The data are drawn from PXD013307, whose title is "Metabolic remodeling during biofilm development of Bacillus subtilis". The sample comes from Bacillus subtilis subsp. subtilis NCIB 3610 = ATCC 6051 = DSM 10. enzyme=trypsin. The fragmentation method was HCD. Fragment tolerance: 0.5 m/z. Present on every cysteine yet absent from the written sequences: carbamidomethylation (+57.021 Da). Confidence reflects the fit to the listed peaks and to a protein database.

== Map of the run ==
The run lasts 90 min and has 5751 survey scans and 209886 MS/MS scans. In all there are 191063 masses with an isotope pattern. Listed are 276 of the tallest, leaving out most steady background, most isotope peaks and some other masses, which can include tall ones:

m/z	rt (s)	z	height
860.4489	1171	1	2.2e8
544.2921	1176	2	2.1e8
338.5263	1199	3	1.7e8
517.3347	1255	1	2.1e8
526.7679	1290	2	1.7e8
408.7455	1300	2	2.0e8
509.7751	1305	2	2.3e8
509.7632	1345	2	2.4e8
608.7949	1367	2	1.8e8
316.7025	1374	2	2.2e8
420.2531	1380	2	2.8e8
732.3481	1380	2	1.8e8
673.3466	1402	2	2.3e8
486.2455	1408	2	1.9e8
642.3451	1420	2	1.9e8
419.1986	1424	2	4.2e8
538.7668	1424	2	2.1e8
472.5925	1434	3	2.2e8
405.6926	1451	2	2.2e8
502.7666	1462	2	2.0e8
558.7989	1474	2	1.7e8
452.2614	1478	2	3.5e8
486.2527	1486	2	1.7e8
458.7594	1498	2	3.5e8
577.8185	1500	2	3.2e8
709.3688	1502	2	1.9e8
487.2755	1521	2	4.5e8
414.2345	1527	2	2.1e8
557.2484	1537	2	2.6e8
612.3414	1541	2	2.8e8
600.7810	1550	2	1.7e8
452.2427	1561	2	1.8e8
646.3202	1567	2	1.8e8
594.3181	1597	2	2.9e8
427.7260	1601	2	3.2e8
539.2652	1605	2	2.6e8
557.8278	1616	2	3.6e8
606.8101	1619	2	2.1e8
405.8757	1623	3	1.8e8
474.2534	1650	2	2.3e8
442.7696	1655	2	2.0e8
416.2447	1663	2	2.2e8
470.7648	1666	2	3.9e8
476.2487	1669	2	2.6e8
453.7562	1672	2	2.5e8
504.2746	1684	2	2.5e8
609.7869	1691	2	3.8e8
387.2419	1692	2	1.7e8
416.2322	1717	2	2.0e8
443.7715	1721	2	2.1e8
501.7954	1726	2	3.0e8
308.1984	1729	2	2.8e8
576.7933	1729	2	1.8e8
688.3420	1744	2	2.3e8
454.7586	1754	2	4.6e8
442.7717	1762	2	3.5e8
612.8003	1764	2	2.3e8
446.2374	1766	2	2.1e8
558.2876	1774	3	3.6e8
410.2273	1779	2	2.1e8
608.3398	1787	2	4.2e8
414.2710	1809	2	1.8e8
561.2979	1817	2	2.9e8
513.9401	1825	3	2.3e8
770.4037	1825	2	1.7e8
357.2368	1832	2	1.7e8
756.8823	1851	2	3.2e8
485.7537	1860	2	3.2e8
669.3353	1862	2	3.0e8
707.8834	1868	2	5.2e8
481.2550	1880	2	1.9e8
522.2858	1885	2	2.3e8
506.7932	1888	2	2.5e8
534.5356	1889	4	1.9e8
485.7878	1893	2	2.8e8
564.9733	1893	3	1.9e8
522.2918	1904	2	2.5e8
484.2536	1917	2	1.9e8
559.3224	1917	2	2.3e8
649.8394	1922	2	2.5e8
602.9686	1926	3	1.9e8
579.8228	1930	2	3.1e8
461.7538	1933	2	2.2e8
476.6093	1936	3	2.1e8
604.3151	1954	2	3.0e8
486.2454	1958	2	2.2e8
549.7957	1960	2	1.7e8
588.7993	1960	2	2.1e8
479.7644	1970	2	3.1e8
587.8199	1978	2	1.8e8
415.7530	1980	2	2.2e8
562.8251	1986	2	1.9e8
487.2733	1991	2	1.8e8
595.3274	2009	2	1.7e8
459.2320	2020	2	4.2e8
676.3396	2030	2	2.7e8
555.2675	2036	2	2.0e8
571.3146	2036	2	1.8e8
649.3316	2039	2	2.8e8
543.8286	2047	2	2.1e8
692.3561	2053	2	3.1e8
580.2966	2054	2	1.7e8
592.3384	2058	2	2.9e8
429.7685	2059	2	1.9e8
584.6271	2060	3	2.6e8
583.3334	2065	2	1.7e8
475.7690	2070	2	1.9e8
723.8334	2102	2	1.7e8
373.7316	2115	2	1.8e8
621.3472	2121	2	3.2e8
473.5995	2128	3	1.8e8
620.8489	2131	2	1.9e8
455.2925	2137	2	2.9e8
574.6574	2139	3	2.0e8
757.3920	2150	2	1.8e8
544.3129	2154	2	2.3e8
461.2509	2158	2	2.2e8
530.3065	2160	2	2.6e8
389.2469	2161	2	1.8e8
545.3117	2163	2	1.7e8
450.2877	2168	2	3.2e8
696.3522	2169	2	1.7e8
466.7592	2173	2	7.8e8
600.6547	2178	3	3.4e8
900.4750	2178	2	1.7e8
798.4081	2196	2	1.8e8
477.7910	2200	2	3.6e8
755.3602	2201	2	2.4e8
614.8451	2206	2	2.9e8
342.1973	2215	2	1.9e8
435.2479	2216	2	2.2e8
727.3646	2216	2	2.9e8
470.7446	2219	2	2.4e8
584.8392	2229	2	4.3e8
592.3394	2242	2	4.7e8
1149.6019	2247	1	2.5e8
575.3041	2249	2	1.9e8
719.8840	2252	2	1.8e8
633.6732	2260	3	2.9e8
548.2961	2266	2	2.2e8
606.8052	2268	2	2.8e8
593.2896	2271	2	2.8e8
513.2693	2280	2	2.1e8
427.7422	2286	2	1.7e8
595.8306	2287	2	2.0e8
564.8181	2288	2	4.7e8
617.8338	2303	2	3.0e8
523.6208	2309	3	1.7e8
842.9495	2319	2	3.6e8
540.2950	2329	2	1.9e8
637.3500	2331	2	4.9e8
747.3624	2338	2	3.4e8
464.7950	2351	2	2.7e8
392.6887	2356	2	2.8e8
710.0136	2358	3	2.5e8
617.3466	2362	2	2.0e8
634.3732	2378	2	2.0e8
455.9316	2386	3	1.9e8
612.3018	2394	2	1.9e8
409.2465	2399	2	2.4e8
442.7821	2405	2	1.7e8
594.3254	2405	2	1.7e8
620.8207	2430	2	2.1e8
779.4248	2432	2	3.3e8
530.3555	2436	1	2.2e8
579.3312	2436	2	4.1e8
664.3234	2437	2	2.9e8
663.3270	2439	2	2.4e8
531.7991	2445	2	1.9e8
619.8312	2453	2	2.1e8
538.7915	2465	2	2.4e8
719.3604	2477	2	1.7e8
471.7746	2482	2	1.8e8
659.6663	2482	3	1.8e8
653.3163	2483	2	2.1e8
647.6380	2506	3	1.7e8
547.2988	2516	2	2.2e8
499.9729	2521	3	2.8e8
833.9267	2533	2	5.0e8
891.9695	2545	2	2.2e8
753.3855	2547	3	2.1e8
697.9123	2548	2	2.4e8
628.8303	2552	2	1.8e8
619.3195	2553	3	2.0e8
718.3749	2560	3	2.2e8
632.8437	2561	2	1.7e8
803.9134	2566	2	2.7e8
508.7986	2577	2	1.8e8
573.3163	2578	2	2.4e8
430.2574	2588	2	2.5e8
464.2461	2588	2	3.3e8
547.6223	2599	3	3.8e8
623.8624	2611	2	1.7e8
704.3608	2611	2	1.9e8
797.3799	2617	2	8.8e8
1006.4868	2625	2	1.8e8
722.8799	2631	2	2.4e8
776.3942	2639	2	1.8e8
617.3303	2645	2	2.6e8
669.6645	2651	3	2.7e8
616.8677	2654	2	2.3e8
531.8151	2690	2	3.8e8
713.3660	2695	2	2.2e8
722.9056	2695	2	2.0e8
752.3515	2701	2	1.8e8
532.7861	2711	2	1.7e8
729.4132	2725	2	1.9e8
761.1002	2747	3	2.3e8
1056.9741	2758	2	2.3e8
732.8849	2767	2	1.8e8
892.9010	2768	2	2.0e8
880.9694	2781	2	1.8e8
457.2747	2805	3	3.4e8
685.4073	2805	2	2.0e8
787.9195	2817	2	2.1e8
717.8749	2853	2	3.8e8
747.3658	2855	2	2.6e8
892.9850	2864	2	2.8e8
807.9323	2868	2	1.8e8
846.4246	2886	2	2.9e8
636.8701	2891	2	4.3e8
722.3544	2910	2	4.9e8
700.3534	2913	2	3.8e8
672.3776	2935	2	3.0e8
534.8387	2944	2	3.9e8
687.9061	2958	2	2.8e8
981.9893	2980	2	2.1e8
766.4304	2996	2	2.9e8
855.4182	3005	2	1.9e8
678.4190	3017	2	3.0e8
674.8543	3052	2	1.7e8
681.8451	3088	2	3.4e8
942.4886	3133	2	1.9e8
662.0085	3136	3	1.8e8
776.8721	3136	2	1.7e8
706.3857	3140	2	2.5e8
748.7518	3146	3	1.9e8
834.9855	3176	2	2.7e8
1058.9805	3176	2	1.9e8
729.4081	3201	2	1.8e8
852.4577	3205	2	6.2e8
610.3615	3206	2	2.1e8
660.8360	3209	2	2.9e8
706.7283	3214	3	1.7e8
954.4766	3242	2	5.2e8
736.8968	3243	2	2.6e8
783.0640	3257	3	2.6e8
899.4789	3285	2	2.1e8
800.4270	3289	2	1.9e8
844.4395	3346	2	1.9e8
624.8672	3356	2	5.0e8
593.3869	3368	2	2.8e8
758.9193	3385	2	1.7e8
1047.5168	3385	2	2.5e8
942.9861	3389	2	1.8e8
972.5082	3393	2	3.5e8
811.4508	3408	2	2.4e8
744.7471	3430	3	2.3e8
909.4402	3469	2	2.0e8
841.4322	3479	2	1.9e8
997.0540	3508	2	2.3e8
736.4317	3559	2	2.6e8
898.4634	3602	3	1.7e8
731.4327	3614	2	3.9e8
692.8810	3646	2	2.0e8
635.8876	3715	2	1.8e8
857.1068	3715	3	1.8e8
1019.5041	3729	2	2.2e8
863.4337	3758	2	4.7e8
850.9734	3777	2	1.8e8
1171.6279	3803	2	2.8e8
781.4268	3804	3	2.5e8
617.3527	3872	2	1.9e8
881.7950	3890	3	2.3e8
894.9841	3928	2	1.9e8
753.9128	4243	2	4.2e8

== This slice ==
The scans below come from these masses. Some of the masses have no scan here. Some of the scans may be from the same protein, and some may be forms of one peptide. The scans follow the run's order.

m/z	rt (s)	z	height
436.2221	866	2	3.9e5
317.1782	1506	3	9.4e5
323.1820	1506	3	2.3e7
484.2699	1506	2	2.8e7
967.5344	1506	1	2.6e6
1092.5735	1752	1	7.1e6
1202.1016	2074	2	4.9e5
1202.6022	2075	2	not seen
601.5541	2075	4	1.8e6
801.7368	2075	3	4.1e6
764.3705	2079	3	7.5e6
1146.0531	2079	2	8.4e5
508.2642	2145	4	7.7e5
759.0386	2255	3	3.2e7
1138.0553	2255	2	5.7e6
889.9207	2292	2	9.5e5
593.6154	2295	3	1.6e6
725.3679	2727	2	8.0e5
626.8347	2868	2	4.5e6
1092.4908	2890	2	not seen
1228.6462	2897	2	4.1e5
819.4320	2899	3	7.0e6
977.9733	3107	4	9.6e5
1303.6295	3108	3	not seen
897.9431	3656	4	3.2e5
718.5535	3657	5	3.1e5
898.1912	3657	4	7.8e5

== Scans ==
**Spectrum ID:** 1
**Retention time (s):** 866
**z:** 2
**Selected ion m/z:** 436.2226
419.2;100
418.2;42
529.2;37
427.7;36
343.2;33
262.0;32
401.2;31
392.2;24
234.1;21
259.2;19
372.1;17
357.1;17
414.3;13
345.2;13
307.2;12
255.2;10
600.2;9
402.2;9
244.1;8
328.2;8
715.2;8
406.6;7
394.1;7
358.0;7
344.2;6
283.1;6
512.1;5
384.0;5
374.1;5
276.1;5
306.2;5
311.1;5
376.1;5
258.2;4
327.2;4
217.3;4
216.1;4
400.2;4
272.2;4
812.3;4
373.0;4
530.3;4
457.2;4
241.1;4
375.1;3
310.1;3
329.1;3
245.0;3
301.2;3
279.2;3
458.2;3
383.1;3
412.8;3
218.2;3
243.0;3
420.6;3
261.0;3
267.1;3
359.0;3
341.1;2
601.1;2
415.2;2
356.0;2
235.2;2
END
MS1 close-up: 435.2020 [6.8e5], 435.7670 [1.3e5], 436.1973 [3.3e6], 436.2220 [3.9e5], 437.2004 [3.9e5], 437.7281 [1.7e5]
Matches: {"RGAEDAPR": "high, 95%"}
From: Putative aminopeptidase YtoP (ytoP, O34924)
Marked peaks:
| m/z | ion |
|---|---|
| 272.2 | y2 |
| 343.2 | y3 |
| 715.2 | y7 |
| 414.3 | b4 |
| 529.2 | b5 |
| 600.2 | b6 |
| 255.2 | y2-NH3 |
| 267.1 | b3-H2O |
| 512.1 | b5-NH3 |
| 415.2 | b4+i |
| 530.3 | b5+i |
| 601.1 | b6+i |

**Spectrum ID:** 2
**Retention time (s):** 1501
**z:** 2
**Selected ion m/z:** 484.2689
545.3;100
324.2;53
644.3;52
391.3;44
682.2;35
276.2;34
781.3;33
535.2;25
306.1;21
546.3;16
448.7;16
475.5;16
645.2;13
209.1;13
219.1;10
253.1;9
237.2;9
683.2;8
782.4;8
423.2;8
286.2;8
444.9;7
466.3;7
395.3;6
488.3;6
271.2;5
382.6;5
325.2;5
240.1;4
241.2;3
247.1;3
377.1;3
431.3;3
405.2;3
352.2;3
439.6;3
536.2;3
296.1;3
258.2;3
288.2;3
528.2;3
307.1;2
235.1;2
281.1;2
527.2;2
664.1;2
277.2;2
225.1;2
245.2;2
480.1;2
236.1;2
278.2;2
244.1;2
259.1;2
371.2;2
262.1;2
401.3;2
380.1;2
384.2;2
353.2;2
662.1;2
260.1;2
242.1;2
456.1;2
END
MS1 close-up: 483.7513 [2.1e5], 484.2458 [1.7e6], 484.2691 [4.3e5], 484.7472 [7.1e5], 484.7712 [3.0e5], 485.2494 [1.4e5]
Matches: {"ADHVGSLLR": "very high, 99%"}
From: Uncharacterized protein YxjH (yxjH, P42319)
Marked peaks:
| m/z | ion |
|---|---|
| 288.2 | y2 |
| 488.3 | y4 |
| 545.3 | y5 |
| 644.3 | y6 |
| 781.3 | y7 |
| 391.3 | y7(2+) |
| 448.7 | y8(2+) |
| 324.2 | b3 |
| 423.2 | b4 |
| 480.1 | b5 |
| 271.2 | y2-NH3 |
| 527.2 | y5-H2O |
| 306.1 | b3-H2O |
| 405.2 | b4-H2O |
| 296.1 | a3 |
| 475.5 | p-H2O(2+) |
| 546.3 | y5+i |
| 645.2 | y6+i |
| 782.4 | y7+i |

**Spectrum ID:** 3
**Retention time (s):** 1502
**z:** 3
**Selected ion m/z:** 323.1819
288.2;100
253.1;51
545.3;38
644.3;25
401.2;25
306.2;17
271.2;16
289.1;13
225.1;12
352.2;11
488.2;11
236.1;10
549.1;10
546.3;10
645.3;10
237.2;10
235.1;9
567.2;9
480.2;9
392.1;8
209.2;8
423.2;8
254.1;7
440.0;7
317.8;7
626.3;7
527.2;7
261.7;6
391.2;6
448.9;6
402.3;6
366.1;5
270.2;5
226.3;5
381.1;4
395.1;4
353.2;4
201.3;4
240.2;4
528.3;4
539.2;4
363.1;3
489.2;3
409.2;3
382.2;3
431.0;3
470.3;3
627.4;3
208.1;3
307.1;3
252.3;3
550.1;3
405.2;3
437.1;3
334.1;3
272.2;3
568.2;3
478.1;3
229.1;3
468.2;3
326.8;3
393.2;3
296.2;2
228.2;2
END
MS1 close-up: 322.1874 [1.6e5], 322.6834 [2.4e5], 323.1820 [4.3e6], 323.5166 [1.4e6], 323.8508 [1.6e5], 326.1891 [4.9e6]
The same neutral mass as scan 2, in a different charge state and at about the same time. Shared peaks include that scan's b4, b5, y2, y4, y5 and y6.
Matches: {"ADHVGSLLR": "very high, 99%"}
From: Uncharacterized protein YxjH (yxjH, P42319)
Marked peaks:
| m/z | ion |
|---|---|
| 288.2 | y2 |
| 401.2 | y3 |
| 488.2 | y4 |
| 545.3 | y5 |
| 644.3 | y6 |
| 423.2 | b4 |
| 480.2 | b5 |
| 567.2 | b6 |
| 271.2 | y2-NH3 |
| 306.2 | b3-H2O |
| 402.3 | y3+i |
| 489.2 | y4+i |
| 546.3 | y5+i |
| 568.2 | b6+i |
| 645.3 | y6+i |

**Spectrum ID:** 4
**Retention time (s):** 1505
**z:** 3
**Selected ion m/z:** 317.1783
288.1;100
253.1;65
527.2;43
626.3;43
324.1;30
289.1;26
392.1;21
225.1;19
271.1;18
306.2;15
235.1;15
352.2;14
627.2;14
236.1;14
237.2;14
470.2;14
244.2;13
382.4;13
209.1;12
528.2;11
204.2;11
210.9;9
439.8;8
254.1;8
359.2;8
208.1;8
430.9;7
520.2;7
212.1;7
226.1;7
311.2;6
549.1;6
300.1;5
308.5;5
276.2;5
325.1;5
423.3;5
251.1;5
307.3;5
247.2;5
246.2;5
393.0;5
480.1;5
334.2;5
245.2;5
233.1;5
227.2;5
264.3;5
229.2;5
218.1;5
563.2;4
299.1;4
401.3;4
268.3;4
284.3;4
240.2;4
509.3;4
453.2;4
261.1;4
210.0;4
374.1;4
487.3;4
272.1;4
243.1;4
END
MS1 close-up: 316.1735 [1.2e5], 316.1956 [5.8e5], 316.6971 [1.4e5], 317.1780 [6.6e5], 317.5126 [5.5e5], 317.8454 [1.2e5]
Against scan 2, this peptide measures about 18.01 Da lighter. The peaks in common include scan 2's b3, b4, b5 and y2. Shifted by that mass, divided by the ion's charge: scan 2's y4 to 470.2, y5 to 527.2, y6 to 626.3, y7(2+) to 382.4, y8(2+) to 439.8.
Matches: {"ADHVGS(-18.01)LLR": "high, 90%"}
From: Uncharacterized protein YxjH (yxjH, P42319)
Marked peaks:
| m/z | ion |
|---|---|
| 288.1 | y2 |
| 401.3 | y3 |
| 470.2 | y4 |
| 527.2 | y5 |
| 626.3 | y6 |
| 382.4 | y7(2+) |
| 439.8 | y8(2+) |
| 324.1 | b3 |
| 423.3 | b4 |
| 480.1 | b5 |
| 549.1 | b6 |
| 271.1 | y2-NH3 |
| 528.2 | y5+i |
| 627.2 | y6+i |

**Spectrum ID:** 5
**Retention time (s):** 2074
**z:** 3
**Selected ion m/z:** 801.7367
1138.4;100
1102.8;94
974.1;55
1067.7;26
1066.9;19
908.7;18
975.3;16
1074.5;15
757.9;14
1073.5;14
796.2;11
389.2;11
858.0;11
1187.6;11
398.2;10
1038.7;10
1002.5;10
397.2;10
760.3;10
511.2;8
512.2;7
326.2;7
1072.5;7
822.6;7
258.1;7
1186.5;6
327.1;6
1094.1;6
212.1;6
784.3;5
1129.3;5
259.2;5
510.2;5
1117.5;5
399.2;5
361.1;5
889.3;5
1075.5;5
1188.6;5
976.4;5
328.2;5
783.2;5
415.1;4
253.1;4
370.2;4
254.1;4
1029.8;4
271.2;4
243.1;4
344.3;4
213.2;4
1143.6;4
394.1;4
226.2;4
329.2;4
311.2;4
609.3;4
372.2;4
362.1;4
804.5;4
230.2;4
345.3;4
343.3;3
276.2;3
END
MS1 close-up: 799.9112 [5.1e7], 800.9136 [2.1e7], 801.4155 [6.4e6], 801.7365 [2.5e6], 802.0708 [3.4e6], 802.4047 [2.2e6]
Matches: {"KAAGEMTAEQLRDIENQEITR": "very high, 99%"}
From: Uncharacterized protein YxjH (yxjH, P42319)
Marked peaks:
| m/z | ion |
|---|---|
| 276.2 | y2 |
| 389.2 | y3 |
| 1002.5 | y8 |
| 1117.5 | y9 |
| 858.0 | y14(2+) |
| 908.7 | y15(2+) |
| 974.1 | y16(2+) |
| 1038.7 | y17(2+) |
| 1066.9 | y18(2+) |
| 1102.8 | y19(2+) |
| 1138.4 | y20(2+) |
| 271.2 | b3 |
| 258.1 | y2-H2O |
| 253.1 | b3-H2O |
| 311.2 | b4-NH3 |
| 243.1 | a3 |
| 757.9 | y12(2+) or b14(2+) |
| 760.3 | y6 or b8 |

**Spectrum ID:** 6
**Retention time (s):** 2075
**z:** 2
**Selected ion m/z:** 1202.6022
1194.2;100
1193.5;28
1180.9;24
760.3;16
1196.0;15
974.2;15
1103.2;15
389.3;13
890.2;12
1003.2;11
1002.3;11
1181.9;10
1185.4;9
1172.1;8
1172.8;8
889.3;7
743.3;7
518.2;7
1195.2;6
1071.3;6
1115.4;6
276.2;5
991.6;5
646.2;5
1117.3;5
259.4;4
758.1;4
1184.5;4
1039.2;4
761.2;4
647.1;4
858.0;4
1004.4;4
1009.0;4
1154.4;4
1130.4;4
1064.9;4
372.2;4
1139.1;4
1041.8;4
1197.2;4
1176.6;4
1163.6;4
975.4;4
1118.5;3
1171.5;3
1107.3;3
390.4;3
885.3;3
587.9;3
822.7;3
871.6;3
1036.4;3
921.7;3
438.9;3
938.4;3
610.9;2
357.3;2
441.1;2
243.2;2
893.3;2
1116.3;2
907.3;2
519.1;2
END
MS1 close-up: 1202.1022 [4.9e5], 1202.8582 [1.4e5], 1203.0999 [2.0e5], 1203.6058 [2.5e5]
Matches: {"KAAGEMTAEQLRDIENQEITR picked at isotope +1": "low, 45%", "KAAGEMTAEQLRDIEN(+0.98)QEITR": "low, 40%", "KAAGEMTAEQLRDIENQ(+0.98)EITR": "very low, 10%"}
From: Uncharacterized protein YxjH (yxjH, P42319)
Marked peaks, assuming the first:
| m/z | ion |
|---|---|
| 276.2 | y2 |
| 389.3 | y3 |
| 518.2 | y4 |
| 646.2 | y5 |
| 1002.3 | y8 |
| 974.2 | y16(2+) |
| 1130.4 | b11 |
| 243.2 | a3 |
| 760.3 | y6 or b8 |
| 390.4 | y3+i |
| 519.1 | y4+i |

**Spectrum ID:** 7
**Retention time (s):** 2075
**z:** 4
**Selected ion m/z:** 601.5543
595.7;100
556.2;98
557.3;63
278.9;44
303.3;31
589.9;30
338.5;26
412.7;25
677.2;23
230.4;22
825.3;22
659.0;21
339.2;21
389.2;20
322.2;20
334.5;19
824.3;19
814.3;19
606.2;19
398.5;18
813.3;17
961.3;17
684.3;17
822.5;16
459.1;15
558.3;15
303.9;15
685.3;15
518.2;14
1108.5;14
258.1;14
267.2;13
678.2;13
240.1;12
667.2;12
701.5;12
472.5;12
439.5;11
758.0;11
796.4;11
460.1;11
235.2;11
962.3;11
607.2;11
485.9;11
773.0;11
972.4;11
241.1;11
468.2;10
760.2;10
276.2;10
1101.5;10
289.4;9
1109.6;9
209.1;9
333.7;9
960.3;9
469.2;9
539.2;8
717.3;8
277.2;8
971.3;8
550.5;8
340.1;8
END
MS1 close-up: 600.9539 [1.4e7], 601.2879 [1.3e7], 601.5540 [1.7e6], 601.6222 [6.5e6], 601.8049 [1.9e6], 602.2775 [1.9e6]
Matches: {"KAAGEMTAEQLRDIENQEITR": "high, 90%"}
From: Uncharacterized protein YxjH (yxjH, P42319)
Marked peaks:
| m/z | ion |
|---|---|
| 276.2 | y2 |
| 389.2 | y3 |
| 518.2 | y4 |
| 701.5 | b13(2+) |
| 758.0 | y12(2+) or b14(2+) |
| 760.2 | b8 or y6 |
| 822.5 | y13(2+) or b15(2+) |

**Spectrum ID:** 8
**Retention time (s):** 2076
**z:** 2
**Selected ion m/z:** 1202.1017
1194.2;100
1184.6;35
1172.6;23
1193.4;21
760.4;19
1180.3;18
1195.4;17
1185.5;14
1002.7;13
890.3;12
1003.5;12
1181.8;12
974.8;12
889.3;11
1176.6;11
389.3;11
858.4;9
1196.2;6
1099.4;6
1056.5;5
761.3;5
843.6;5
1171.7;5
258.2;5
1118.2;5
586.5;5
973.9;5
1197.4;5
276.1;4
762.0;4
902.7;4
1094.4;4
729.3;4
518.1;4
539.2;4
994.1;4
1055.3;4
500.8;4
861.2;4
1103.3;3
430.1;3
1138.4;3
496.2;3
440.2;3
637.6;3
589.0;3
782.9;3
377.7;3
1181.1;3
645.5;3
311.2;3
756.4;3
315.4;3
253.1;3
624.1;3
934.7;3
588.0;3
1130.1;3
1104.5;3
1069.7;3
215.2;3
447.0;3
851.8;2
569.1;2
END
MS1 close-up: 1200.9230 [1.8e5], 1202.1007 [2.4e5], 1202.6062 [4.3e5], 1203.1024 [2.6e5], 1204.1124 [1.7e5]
Same neutral mass as scan 5, in a different charge state and at about the same time. Recurring here: that scan's y2, y3, y8 and y14(2+).
Matches: {"KAAGEMTAEQLRDIENQEITR": "very high, 99%"}
From: Uncharacterized protein YxjH (yxjH, P42319)
Marked peaks:
| m/z | ion |
|---|---|
| 276.1 | y2 |
| 389.3 | y3 |
| 518.1 | y4 |
| 1002.7 | y8 |
| 637.6 | y10(2+) |
| 858.4 | y14(2+) |
| 258.2 | y2-H2O |
| 253.1 | b3-H2O |
| 311.2 | b4-NH3 |
| 440.2 | b5-NH3 |
| 760.4 | b8 or y6 |
| 889.3 | b9 or y7 |
| 1193.4 | p-H2O(2+) |

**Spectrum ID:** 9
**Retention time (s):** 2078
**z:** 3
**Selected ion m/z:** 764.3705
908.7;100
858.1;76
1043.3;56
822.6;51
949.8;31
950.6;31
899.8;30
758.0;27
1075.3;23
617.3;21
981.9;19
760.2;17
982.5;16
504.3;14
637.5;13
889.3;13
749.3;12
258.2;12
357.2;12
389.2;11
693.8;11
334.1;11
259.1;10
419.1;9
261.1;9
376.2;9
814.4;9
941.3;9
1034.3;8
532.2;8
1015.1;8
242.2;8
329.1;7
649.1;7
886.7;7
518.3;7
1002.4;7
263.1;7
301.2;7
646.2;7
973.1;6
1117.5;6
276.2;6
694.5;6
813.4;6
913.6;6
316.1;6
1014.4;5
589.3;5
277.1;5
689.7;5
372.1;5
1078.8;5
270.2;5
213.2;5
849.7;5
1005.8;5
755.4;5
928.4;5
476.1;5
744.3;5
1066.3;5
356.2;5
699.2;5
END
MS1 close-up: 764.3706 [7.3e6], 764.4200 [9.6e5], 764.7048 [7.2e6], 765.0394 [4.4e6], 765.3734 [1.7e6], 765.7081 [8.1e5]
Against scan 7, this peptide measures about 112.10 Da lighter. The peaks in common include scan 7's y2, y3 and y4.
Matches: {"AAGEM(+15.99)TAEQLRDIENQEITR": "very high, 99%"}
From: Uncharacterized protein YxjH (yxjH, P42319)
Marked peaks:
| m/z | ion |
|---|---|
| 276.2 | y2 |
| 389.2 | y3 |
| 518.3 | y4 |
| 646.2 | y5 |
| 760.2 | y6 |
| 889.3 | y7 |
| 1002.4 | y8 |
| 1117.5 | y9 |
| 637.5 | y10(2+) |
| 693.8 | y11(2+) |
| 822.6 | y13(2+) |
| 858.1 | y14(2+) |
| 908.7 | y15(2+) |
| 981.9 | y16(2+) |
| 1075.3 | y18(2+) |
| 329.1 | b4 |
| 476.1 | b5 |
| 258.2 | y2-H2O |
| 372.1 | y3-NH3 |

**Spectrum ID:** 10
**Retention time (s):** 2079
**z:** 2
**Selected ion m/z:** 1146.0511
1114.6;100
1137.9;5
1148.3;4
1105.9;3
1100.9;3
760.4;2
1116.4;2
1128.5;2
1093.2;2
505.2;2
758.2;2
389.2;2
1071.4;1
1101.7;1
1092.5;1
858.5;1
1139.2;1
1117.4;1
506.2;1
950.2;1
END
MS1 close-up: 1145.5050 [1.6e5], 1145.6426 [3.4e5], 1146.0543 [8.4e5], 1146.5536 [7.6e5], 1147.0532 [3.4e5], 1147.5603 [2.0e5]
Matches: {"AAGEM(+15.99)TAEQLRDIENQEITR": "low, 60%", "anything else": "low, 40%"}
From: Uncharacterized protein YxjH (yxjH, P42319), if the peptide is right
Marked peaks:
| m/z | ion |
|---|---|
| 389.2 | y3 |
| 760.4 | y6 |
| 1137.9 | p-NH3(2+) |

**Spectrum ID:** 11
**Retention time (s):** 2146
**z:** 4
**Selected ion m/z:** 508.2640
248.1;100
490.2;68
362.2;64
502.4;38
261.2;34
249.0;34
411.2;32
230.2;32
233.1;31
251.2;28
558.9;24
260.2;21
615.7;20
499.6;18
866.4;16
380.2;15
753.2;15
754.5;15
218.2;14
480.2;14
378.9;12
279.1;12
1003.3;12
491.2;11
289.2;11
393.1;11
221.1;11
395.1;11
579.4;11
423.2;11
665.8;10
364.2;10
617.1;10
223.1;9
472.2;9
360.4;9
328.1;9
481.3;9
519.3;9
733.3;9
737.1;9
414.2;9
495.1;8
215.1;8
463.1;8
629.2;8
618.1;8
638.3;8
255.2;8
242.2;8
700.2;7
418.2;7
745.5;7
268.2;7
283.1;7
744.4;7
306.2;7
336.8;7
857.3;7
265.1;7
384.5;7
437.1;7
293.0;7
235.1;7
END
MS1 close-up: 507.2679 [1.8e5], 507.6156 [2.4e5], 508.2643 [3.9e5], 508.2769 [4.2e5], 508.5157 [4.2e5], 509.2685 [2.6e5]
Matches: {"YIHTNATIIHIDDYAAAK": "very high, 99%"}
From: Putative aminopeptidase YtoP (ytoP, O34924)
Marked peaks:
| m/z | ion |
|---|---|
| 218.2 | y2 |
| 289.2 | y3 |
| 360.4 | y4 |
| 638.3 | y6 |
| 753.2 | y7 |
| 866.4 | y8 |
| 1003.3 | y9 |
| 502.4 | y9(2+) |
| 558.9 | y10(2+) |
| 615.7 | y11(2+) |
| 665.8 | y12(2+) |
| 414.2 | b3 |
| 629.2 | b5 |
| 700.2 | b6 |
| 754.5 | b13(2+) |
| 745.5 | b13-H2O(2+) |

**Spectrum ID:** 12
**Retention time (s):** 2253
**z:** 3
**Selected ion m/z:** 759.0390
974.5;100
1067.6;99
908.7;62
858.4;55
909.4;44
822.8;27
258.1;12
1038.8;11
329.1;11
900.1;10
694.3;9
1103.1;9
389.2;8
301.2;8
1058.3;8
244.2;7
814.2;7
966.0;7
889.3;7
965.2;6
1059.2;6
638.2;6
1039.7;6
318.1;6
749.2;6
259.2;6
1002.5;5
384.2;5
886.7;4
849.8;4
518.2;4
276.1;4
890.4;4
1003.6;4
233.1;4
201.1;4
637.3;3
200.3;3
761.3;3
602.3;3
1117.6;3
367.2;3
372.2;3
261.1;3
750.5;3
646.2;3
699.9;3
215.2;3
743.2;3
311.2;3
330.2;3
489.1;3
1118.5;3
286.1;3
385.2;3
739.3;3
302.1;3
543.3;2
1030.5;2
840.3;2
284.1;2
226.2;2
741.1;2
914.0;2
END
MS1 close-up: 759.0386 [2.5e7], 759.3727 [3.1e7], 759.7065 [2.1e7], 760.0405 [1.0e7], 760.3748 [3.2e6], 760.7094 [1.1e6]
Relative to scan 9, this peptide measures about 15.99 Da lighter. Recurring here: that scan's b4, y2, y3, y4, y9, y13(2+), y14(2+) and y15(2+).
Matches: {"AAGEMTAEQLRDIENQEITR": "very high, 99%"}
From: Uncharacterized protein YxjH (yxjH, P42319)
Marked peaks:
| m/z | ion |
|---|---|
| 276.1 | y2 |
| 389.2 | y3 |
| 518.2 | y4 |
| 1117.6 | y9 |
| 822.8 | y13(2+) |
| 858.4 | y14(2+) |
| 908.7 | y15(2+) |
| 1038.8 | y17(2+) |
| 329.1 | b4 |
| 761.3 | b8 |
| 258.1 | y2-H2O |
| 311.2 | b4-H2O |
| 301.2 | a4 |
| 694.3 | b13(2+) or y11(2+) |
| 1058.3 | y18-H2O(2+) or y18-NH3(2+) |
| 1118.5 | y9+i |

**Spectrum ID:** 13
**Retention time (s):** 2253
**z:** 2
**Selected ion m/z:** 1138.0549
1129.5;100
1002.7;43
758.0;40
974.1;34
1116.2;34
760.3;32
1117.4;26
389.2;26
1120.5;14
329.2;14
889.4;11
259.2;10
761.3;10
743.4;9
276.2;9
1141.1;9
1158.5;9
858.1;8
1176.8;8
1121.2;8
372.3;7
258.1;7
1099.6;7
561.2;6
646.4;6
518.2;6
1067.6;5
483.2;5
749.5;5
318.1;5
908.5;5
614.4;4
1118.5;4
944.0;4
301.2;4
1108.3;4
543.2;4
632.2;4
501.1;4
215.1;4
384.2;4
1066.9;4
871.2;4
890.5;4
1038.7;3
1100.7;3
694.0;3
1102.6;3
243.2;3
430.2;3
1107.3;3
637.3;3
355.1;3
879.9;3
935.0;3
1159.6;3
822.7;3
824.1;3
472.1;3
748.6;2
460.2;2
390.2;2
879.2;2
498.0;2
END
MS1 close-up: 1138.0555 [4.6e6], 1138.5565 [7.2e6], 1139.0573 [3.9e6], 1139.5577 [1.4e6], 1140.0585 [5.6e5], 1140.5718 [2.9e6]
Same neutral mass as scan 12, at another charge and at about the same time. The peaks in common include scan 12's b4, y2, y3, y4, y14(2+) and y15(2+).
Matches: {"AAGEMTAEQLRDIENQEITR": "very high, 99%"}
From: Uncharacterized protein YxjH (yxjH, P42319)
Marked peaks:
| m/z | ion |
|---|---|
| 276.2 | y2 |
| 389.2 | y3 |
| 518.2 | y4 |
| 646.4 | y5 |
| 760.3 | y6 |
| 1002.7 | y8 |
| 758.0 | y12(2+) |
| 858.1 | y14(2+) |
| 908.5 | y15(2+) |
| 974.1 | y16(2+) |
| 1102.6 | y19(2+) |
| 329.2 | b4 |
| 460.2 | b5 |
| 561.2 | b6 |
| 632.2 | b7 |
| 1158.5 | b11 |
| 258.1 | y2-H2O |
| 259.2 | y2-NH3 |
| 372.3 | y3-NH3 |
| 1099.6 | y9-H2O |
| 543.2 | b6-H2O |
| 614.4 | b7-H2O |
| 301.2 | a4 |
| 743.4 | b8-H2O or y6-NH3 |
| 889.4 | b9 or y7 |
| 390.2 | y3+i |
| 1100.7 | y9-H2O+i |
| 1159.6 | b11+i |

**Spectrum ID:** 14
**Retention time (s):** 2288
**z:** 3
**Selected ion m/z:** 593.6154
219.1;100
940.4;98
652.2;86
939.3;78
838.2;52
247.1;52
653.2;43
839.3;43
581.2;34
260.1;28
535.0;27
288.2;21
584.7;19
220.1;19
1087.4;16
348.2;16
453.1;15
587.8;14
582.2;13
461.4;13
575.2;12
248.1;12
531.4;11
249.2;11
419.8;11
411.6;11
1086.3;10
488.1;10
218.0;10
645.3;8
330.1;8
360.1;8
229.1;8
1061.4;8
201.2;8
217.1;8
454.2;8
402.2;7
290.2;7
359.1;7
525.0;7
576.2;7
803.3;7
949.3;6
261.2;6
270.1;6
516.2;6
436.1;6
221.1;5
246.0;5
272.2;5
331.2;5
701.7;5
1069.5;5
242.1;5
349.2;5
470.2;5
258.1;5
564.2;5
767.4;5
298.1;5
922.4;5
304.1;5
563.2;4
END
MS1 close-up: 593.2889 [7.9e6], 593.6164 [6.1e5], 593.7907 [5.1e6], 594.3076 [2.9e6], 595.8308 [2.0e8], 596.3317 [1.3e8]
Matches: {"NMMIDIGADDKEDAIK": "high, 90%", "EYGDKVFTWAQYDR picked at isotope +1": "very low, 5%"}
From: Putative aminopeptidase YtoP (ytoP, O34924)
Marked peaks, assuming the first:
| m/z | ion |
|---|---|
| 260.1 | y2 |
| 575.2 | y5 |
| 288.2 | y5(2+) |
| 1061.4 | y10 |
| 531.4 | y10(2+) |
| 645.3 | y12(2+) |
| 767.4 | y14(2+) |
| 246.0 | b2 |
| 242.1 | y2-H2O |
| 229.1 | b2-NH3 |
| 359.1 | b3-H2O |
| 360.1 | b3-NH3 |
| 218.0 | a2 |

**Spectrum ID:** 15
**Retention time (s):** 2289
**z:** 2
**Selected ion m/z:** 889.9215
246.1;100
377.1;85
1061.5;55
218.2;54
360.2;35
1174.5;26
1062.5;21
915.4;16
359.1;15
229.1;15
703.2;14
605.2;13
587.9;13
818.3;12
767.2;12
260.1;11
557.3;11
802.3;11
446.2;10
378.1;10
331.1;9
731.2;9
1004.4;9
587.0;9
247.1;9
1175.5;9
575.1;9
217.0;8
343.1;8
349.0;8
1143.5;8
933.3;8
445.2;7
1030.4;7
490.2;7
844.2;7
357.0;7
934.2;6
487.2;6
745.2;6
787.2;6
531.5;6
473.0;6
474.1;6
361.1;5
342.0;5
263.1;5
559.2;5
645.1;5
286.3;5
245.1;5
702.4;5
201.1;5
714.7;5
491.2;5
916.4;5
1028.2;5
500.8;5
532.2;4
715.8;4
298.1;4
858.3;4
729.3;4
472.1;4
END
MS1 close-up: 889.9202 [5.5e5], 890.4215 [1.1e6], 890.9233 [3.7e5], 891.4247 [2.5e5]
Same neutral mass as scan 14, in a different charge state and at about the same time. Recurring here: scan 14's b2, y2, y5 and y10.
Matches: {"NMMIDIGADDKEDAIK": "very high, 99%"}
From: Putative aminopeptidase YtoP (ytoP, O34924)
Marked peaks:
| m/z | ion |
|---|---|
| 260.1 | y2 |
| 331.1 | y3 |
| 446.2 | y4 |
| 575.1 | y5 |
| 703.2 | y6 |
| 818.3 | y7 |
| 1004.4 | y9 |
| 1061.5 | y10 |
| 1174.5 | y11 |
| 587.9 | y11(2+) |
| 246.1 | b2 |
| 377.1 | b3 |
| 490.2 | b4 |
| 605.2 | b5 |
| 557.3 | y5-H2O |
| 915.4 | y8-H2O |
| 229.1 | b2-NH3 |
| 359.1 | b3-H2O |
| 472.1 | b4-H2O |
| 218.2 | a2 |
| 349.0 | a3 |
| 378.1 | b3+i |
| 1062.5 | y10+i |
| 1175.5 | y11+i |

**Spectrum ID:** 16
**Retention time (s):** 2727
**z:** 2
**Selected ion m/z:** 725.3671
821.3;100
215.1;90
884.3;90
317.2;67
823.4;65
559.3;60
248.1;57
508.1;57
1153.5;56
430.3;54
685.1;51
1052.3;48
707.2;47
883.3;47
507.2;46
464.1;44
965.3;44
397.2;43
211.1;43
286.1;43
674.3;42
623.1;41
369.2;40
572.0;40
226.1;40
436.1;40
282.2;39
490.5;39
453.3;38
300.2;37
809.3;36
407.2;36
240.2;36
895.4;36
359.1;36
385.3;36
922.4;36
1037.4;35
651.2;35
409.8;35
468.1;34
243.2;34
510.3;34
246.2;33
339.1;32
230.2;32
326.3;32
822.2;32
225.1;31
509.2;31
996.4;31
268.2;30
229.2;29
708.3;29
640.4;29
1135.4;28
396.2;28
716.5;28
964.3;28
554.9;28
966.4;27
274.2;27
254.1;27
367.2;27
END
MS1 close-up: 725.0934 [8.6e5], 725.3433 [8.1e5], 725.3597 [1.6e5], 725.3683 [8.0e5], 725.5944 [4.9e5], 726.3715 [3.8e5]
Matches: {"EIGLDVVTDGEFR": "very high, 99%"}
From: Uncharacterized protein YxjH (yxjH, P42319)
Marked peaks:
| m/z | ion |
|---|---|
| 508.1 | y4 |
| 623.1 | y5 |
| 823.4 | y7 |
| 922.4 | y8 |
| 1037.4 | y9 |
| 243.2 | b2 |
| 300.2 | b3 |
| 225.1 | b2-H2O |
| 215.1 | a2 |
| 716.5 | p-H2O(2+) |

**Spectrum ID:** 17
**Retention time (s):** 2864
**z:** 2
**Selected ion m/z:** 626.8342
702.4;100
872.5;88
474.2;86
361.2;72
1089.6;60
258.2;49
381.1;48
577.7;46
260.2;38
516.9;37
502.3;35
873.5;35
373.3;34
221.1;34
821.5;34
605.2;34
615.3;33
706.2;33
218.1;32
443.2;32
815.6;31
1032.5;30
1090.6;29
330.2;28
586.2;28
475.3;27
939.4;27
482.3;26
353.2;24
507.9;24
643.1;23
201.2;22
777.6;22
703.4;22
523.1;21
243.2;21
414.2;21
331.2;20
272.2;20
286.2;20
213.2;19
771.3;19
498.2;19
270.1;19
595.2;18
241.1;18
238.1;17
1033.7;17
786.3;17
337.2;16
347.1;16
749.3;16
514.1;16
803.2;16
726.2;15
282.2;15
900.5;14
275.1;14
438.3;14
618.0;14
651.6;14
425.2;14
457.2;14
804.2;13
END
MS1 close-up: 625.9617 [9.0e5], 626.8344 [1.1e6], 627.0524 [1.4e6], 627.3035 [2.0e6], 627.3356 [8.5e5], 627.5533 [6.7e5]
Matches: {"YGCGLSIELLK": "very high, 99%"}
From: Putative aminopeptidase YtoP (ytoP, O34924)
Marked peaks:
| m/z | ion |
|---|---|
| 260.2 | y2 |
| 373.3 | y3 |
| 502.3 | y4 |
| 615.3 | y5 |
| 702.4 | y6 |
| 815.6 | y7 |
| 872.5 | y8 |
| 1032.5 | y9 |
| 516.9 | y9(2+) |
| 1089.6 | y10 |
| 221.1 | b2 |
| 381.1 | b3 |
| 438.3 | b4 |
| 353.2 | a3 |
| 618.0 | p-H2O(2+) |
| 703.4 | y6+i |
| 873.5 | y8+i |
| 1090.6 | y10+i |

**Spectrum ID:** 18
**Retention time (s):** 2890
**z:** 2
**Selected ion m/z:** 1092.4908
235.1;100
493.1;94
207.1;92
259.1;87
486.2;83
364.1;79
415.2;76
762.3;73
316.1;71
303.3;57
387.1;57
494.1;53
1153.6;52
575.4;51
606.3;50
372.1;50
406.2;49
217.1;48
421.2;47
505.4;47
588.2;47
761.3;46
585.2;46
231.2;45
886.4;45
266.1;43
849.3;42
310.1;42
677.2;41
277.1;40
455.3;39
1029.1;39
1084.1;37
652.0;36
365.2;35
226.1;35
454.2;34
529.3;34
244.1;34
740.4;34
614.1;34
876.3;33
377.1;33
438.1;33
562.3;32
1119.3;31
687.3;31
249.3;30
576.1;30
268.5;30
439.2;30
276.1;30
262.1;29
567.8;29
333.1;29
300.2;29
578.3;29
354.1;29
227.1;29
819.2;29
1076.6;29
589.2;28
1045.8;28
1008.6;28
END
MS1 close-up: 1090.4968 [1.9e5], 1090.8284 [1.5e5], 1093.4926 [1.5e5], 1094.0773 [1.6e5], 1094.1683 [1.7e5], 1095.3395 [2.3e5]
Matches: {"SFEELLNESQMDWHQYK": "very high, 99%"}
From: Uncharacterized protein YqkE (yqkE, P54568)
Marked peaks:
| m/z | ion |
|---|---|
| 310.1 | y2 |
| 438.1 | y3 |
| 761.3 | y5 |
| 876.3 | y6 |
| 235.1 | b2 |
| 364.1 | b3 |
| 493.1 | b4 |
| 606.3 | b5 |
| 217.1 | b2-H2O |
| 588.2 | b5-H2O |
| 207.1 | a2 |
| 578.3 | a5 |

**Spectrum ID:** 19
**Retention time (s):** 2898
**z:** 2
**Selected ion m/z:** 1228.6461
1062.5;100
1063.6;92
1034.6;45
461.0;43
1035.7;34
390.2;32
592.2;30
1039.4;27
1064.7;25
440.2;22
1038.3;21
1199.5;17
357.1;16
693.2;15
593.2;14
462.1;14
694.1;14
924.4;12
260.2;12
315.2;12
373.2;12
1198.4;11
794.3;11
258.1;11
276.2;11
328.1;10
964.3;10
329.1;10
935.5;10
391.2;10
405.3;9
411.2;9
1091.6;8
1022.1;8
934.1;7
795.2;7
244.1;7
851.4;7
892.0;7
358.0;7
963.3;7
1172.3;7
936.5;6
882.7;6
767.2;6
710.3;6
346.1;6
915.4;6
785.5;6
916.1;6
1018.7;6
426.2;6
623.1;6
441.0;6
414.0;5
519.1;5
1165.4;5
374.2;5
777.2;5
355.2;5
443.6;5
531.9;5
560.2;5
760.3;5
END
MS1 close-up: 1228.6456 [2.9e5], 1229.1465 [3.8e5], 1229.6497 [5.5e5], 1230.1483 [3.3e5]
Matches: {"IGIRPGQQIVPVCPFTTMANEK": "very high, 99%"}
From: Putative aminopeptidase YtoP (ytoP, O34924)
Marked peaks:
| m/z | ion |
|---|---|
| 276.2 | y2 |
| 390.2 | y3 |
| 461.0 | y4 |
| 592.2 | y5 |
| 693.2 | y6 |
| 794.3 | y7 |
| 1038.3 | y9 |
| 1198.4 | y10 |
| 440.2 | b4 |
| 1062.5 | b10 |
| 258.1 | y2-H2O |
| 373.2 | y3-NH3 |
| 777.2 | y7-NH3 |
| 935.5 | a9 |
| 1034.6 | a10 |
| 391.2 | y3+i |
| 462.1 | y4+i |
| 593.2 | y5+i |
| 795.2 | y7+i |

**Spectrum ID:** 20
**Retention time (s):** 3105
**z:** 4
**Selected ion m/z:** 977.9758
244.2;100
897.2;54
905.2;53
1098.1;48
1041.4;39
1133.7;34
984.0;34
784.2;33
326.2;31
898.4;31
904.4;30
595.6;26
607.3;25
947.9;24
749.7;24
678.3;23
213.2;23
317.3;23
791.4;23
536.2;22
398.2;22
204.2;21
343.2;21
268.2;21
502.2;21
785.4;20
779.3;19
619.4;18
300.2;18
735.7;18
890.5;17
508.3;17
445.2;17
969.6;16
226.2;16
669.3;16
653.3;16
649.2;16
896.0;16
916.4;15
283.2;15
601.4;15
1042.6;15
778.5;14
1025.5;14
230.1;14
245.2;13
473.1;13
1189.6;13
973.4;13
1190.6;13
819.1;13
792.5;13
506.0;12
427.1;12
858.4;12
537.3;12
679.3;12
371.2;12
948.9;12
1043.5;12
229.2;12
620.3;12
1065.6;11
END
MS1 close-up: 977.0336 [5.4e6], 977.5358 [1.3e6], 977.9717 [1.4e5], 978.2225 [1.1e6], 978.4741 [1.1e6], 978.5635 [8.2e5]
Matches: {"GAQTASHMIKPDLFFALDASPANDMSGDKNEFGQLGK": "very high, 98%"}
From: Putative aminopeptidase YtoP (ytoP, O34924)
Marked peaks:
| m/z | ion |
|---|---|
| 204.2 | y2 |
| 317.3 | y3 |
| 445.2 | y4 |
| 502.2 | y5 |
| 649.2 | y6 |
| 778.5 | y7 |
| 904.4 | y17(2+) |
| 947.9 | y18(2+) |
| 1041.4 | y20(2+) |
| 653.3 | b7 |
| 784.2 | b8 |
| 897.2 | b9 |
| 1025.5 | b10 |
| 619.4 | b12(2+) |
| 858.4 | b16(2+) |
| 300.2 | y3-NH3 |
| 229.2 | a3 |
| 785.4 | b8+i |
| 898.4 | b9+i |

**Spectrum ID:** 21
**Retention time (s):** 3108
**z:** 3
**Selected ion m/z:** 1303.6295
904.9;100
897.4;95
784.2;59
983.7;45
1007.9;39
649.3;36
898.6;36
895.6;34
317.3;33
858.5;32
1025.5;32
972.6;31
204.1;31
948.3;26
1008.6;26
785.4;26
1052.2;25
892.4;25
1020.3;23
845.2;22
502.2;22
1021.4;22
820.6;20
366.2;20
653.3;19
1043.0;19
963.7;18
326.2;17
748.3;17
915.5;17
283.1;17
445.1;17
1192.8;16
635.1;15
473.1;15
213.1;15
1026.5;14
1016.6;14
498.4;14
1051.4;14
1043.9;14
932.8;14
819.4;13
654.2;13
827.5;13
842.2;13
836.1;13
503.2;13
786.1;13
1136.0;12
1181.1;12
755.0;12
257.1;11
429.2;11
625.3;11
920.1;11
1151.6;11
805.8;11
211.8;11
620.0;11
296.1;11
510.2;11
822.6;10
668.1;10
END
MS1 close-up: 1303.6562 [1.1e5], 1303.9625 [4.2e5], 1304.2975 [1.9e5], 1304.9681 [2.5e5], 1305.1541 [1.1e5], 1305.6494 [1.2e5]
Same neutral mass as scan 20, in a different charge state and at about the same time. Recurring here: that scan's b9, b10, b16(2+), y2, y3, y4, y5 and y6.
Matches: {"GAQTASHMIKPDLFFALDASPANDMSGDKNEFGQLGK": "very high, 99%"}
From: Putative aminopeptidase YtoP (ytoP, O34924)
Marked peaks:
| m/z | ion |
|---|---|
| 204.1 | y2 |
| 317.3 | y3 |
| 445.1 | y4 |
| 502.2 | y5 |
| 649.3 | y6 |
| 892.4 | y8 |
| 904.9 | y17(2+) |
| 983.7 | y19(2+) |
| 257.1 | b3 |
| 429.2 | b5 |
| 653.3 | b7 |
| 784.2 | b8 |
| 897.4 | b9 |
| 1025.5 | b10 |
| 858.5 | b16(2+) |
| 972.6 | b18(2+) |
| 1007.9 | b19(2+) |
| 1051.4 | b20(2+) |
| 1136.0 | b22(2+) |
| 1192.8 | b23(2+) |
| 625.3 | a7 |
| 785.4 | b8+i |
| 1026.5 | b10+i |

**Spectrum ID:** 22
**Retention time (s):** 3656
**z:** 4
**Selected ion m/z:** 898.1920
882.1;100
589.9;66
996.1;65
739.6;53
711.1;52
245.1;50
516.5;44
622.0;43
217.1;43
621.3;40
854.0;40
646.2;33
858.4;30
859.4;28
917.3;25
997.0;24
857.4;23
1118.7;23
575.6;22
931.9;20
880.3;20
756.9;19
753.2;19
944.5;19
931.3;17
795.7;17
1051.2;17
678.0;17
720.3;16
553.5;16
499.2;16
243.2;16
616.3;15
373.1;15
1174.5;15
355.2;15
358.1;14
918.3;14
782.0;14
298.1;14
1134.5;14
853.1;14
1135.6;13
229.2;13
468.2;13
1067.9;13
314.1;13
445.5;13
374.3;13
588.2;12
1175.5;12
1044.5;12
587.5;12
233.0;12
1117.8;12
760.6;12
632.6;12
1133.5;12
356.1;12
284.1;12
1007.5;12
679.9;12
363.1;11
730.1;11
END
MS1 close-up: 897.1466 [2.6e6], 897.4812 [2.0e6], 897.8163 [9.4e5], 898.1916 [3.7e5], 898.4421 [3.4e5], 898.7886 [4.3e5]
Matches: {"RSWWHYDFLEGLDGVEPFIPAEGIQFHNTK picked at isotope +1": "very high, 99%"}
From: Uncharacterized protein YxjH (yxjH, P42319)
Marked peaks:
| m/z | ion |
|---|---|
| 499.2 | y4 |
| 646.2 | y5 |
| 944.5 | y8 |
| 678.0 | y12(2+) |
| 616.3 | b4 |
| 753.2 | b5 |
| 516.5 | b7(2+) |
| 589.9 | b8(2+) |
| 711.1 | b10(2+) |
| 739.6 | b11(2+) |
| 882.1 | b14(2+) |
| 931.3 | b15(2+) |
| 996.1 | b16(2+) |
| 1044.5 | b17(2+) |
| 1117.8 | b18(2+) |
| 1174.5 | b19(2+) |
| 621.3 | y11(2+) or b15(3+) |

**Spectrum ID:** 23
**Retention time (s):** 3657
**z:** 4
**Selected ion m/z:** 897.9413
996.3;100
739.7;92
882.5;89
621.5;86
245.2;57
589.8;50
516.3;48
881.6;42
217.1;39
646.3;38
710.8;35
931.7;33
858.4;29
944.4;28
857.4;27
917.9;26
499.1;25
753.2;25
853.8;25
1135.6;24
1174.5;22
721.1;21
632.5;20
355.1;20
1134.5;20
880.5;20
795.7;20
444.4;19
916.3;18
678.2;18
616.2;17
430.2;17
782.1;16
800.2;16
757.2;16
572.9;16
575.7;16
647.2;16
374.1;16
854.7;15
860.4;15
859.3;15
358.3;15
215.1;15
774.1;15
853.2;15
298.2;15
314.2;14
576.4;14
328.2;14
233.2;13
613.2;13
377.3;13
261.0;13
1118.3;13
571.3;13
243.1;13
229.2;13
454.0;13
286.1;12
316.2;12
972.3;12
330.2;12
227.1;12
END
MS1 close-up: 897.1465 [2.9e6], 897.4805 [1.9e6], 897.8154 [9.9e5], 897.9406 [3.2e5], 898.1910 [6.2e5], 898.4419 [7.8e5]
Matches: {"RSWWHYDFLEGLDGVEPFIPAEGIQFHNTK": "very high, 99%"}
From: Uncharacterized protein YxjH (yxjH, P42319)
Marked peaks:
| m/z | ion |
|---|---|
| 499.1 | y4 |
| 646.3 | y5 |
| 774.1 | y6 |
| 444.4 | y7(2+) |
| 944.4 | y8 |
| 572.9 | y10(2+) |
| 430.2 | b3 |
| 616.2 | b4 |
| 753.2 | b5 |
| 377.3 | b5(2+) |
| 916.3 | b6 |
| 516.3 | b7(2+) |
| 589.8 | b8(2+) |
| 710.8 | b10(2+) |
| 795.7 | b12(2+) |
| 881.6 | b14(2+) |
| 931.7 | b15(2+) |
| 996.3 | b16(2+) |
| 1118.3 | b18(2+) |
| 1174.5 | b19(2+) |
| 757.2 | y6-NH3 |
| 227.1 | b2-NH3 |
| 621.5 | b15(3+) or y11(2+) |
| 647.2 | y5+i |

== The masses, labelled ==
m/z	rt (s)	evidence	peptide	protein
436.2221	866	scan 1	RGAEDAPR	ytoP
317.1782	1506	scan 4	ADHVGS(-18.01)LLR	yxjH
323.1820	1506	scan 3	ADHVGSLLR	yxjH
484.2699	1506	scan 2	ADHVGSLLR	yxjH
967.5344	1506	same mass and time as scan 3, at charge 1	ADHVGSLLR	yxjH
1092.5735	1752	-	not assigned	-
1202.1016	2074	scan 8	KAAGEMTAEQLRDIENQEITR	yxjH
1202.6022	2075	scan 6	KAAGEMTAEQLRDIENQEITR picked at isotope +1 (uncertain)	yxjH
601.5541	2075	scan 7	KAAGEMTAEQLRDIENQEITR	yxjH
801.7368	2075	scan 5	KAAGEMTAEQLRDIENQEITR	yxjH
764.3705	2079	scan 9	AAGEM(+15.99)TAEQLRDIENQEITR	yxjH
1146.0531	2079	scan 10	AAGEM(+15.99)TAEQLRDIENQEITR (uncertain)	yxjH, if the peptide is right
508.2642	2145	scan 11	YIHTNATIIHIDDYAAAK	ytoP
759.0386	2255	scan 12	AAGEMTAEQLRDIENQEITR	yxjH
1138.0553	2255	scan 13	AAGEMTAEQLRDIENQEITR	yxjH
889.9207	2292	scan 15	NMMIDIGADDKEDAIK	ytoP
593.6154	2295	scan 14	NMMIDIGADDKEDAIK	ytoP
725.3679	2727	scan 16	EIGLDVVTDGEFR	yxjH
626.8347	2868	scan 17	YGCGLSIELLK	ytoP
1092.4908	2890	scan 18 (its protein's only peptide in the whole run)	SFEELLNESQMDWHQYK	yqkE (rests on one peptide)
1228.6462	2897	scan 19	IGIRPGQQIVPVCPFTTMANEK	ytoP
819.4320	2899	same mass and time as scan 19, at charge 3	IGIRPGQQIVPVCPFTTMANEK	ytoP
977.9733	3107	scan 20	GAQTASHMIKPDLFFALDASPANDMSGDKNEFGQLGK	ytoP
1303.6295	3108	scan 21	GAQTASHMIKPDLFFALDASPANDMSGDKNEFGQLGK	ytoP
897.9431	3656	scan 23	RSWWHYDFLEGLDGVEPFIPAEGIQFHNTK	yxjH
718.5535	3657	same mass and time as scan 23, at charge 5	RSWWHYDFLEGLDGVEPFIPAEGIQFHNTK	yxjH
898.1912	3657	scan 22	RSWWHYDFLEGLDGVEPFIPAEGIQFHNTK picked at isotope +1	yxjH

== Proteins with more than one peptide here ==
- Scans 1, 11, 14, 15, 17, 19, 20 and 21: 6 peptides of Putative aminopeptidase YtoP (ytoP, O34924). These scans cover residues 53-60, 135-172, 183-193, 218-254 and 318-335 of its 357 residues.
- Scans 2, 3, 4, 5, 6, 7, 8, 9, 12, 13, 16, 22 and 23: 5 peptides of Uncharacterized protein YxjH (yxjH, P42319). These scans cover residues 22-30, 41-61 and 68-110 of its 377 residues. Scan 10 may belong here too.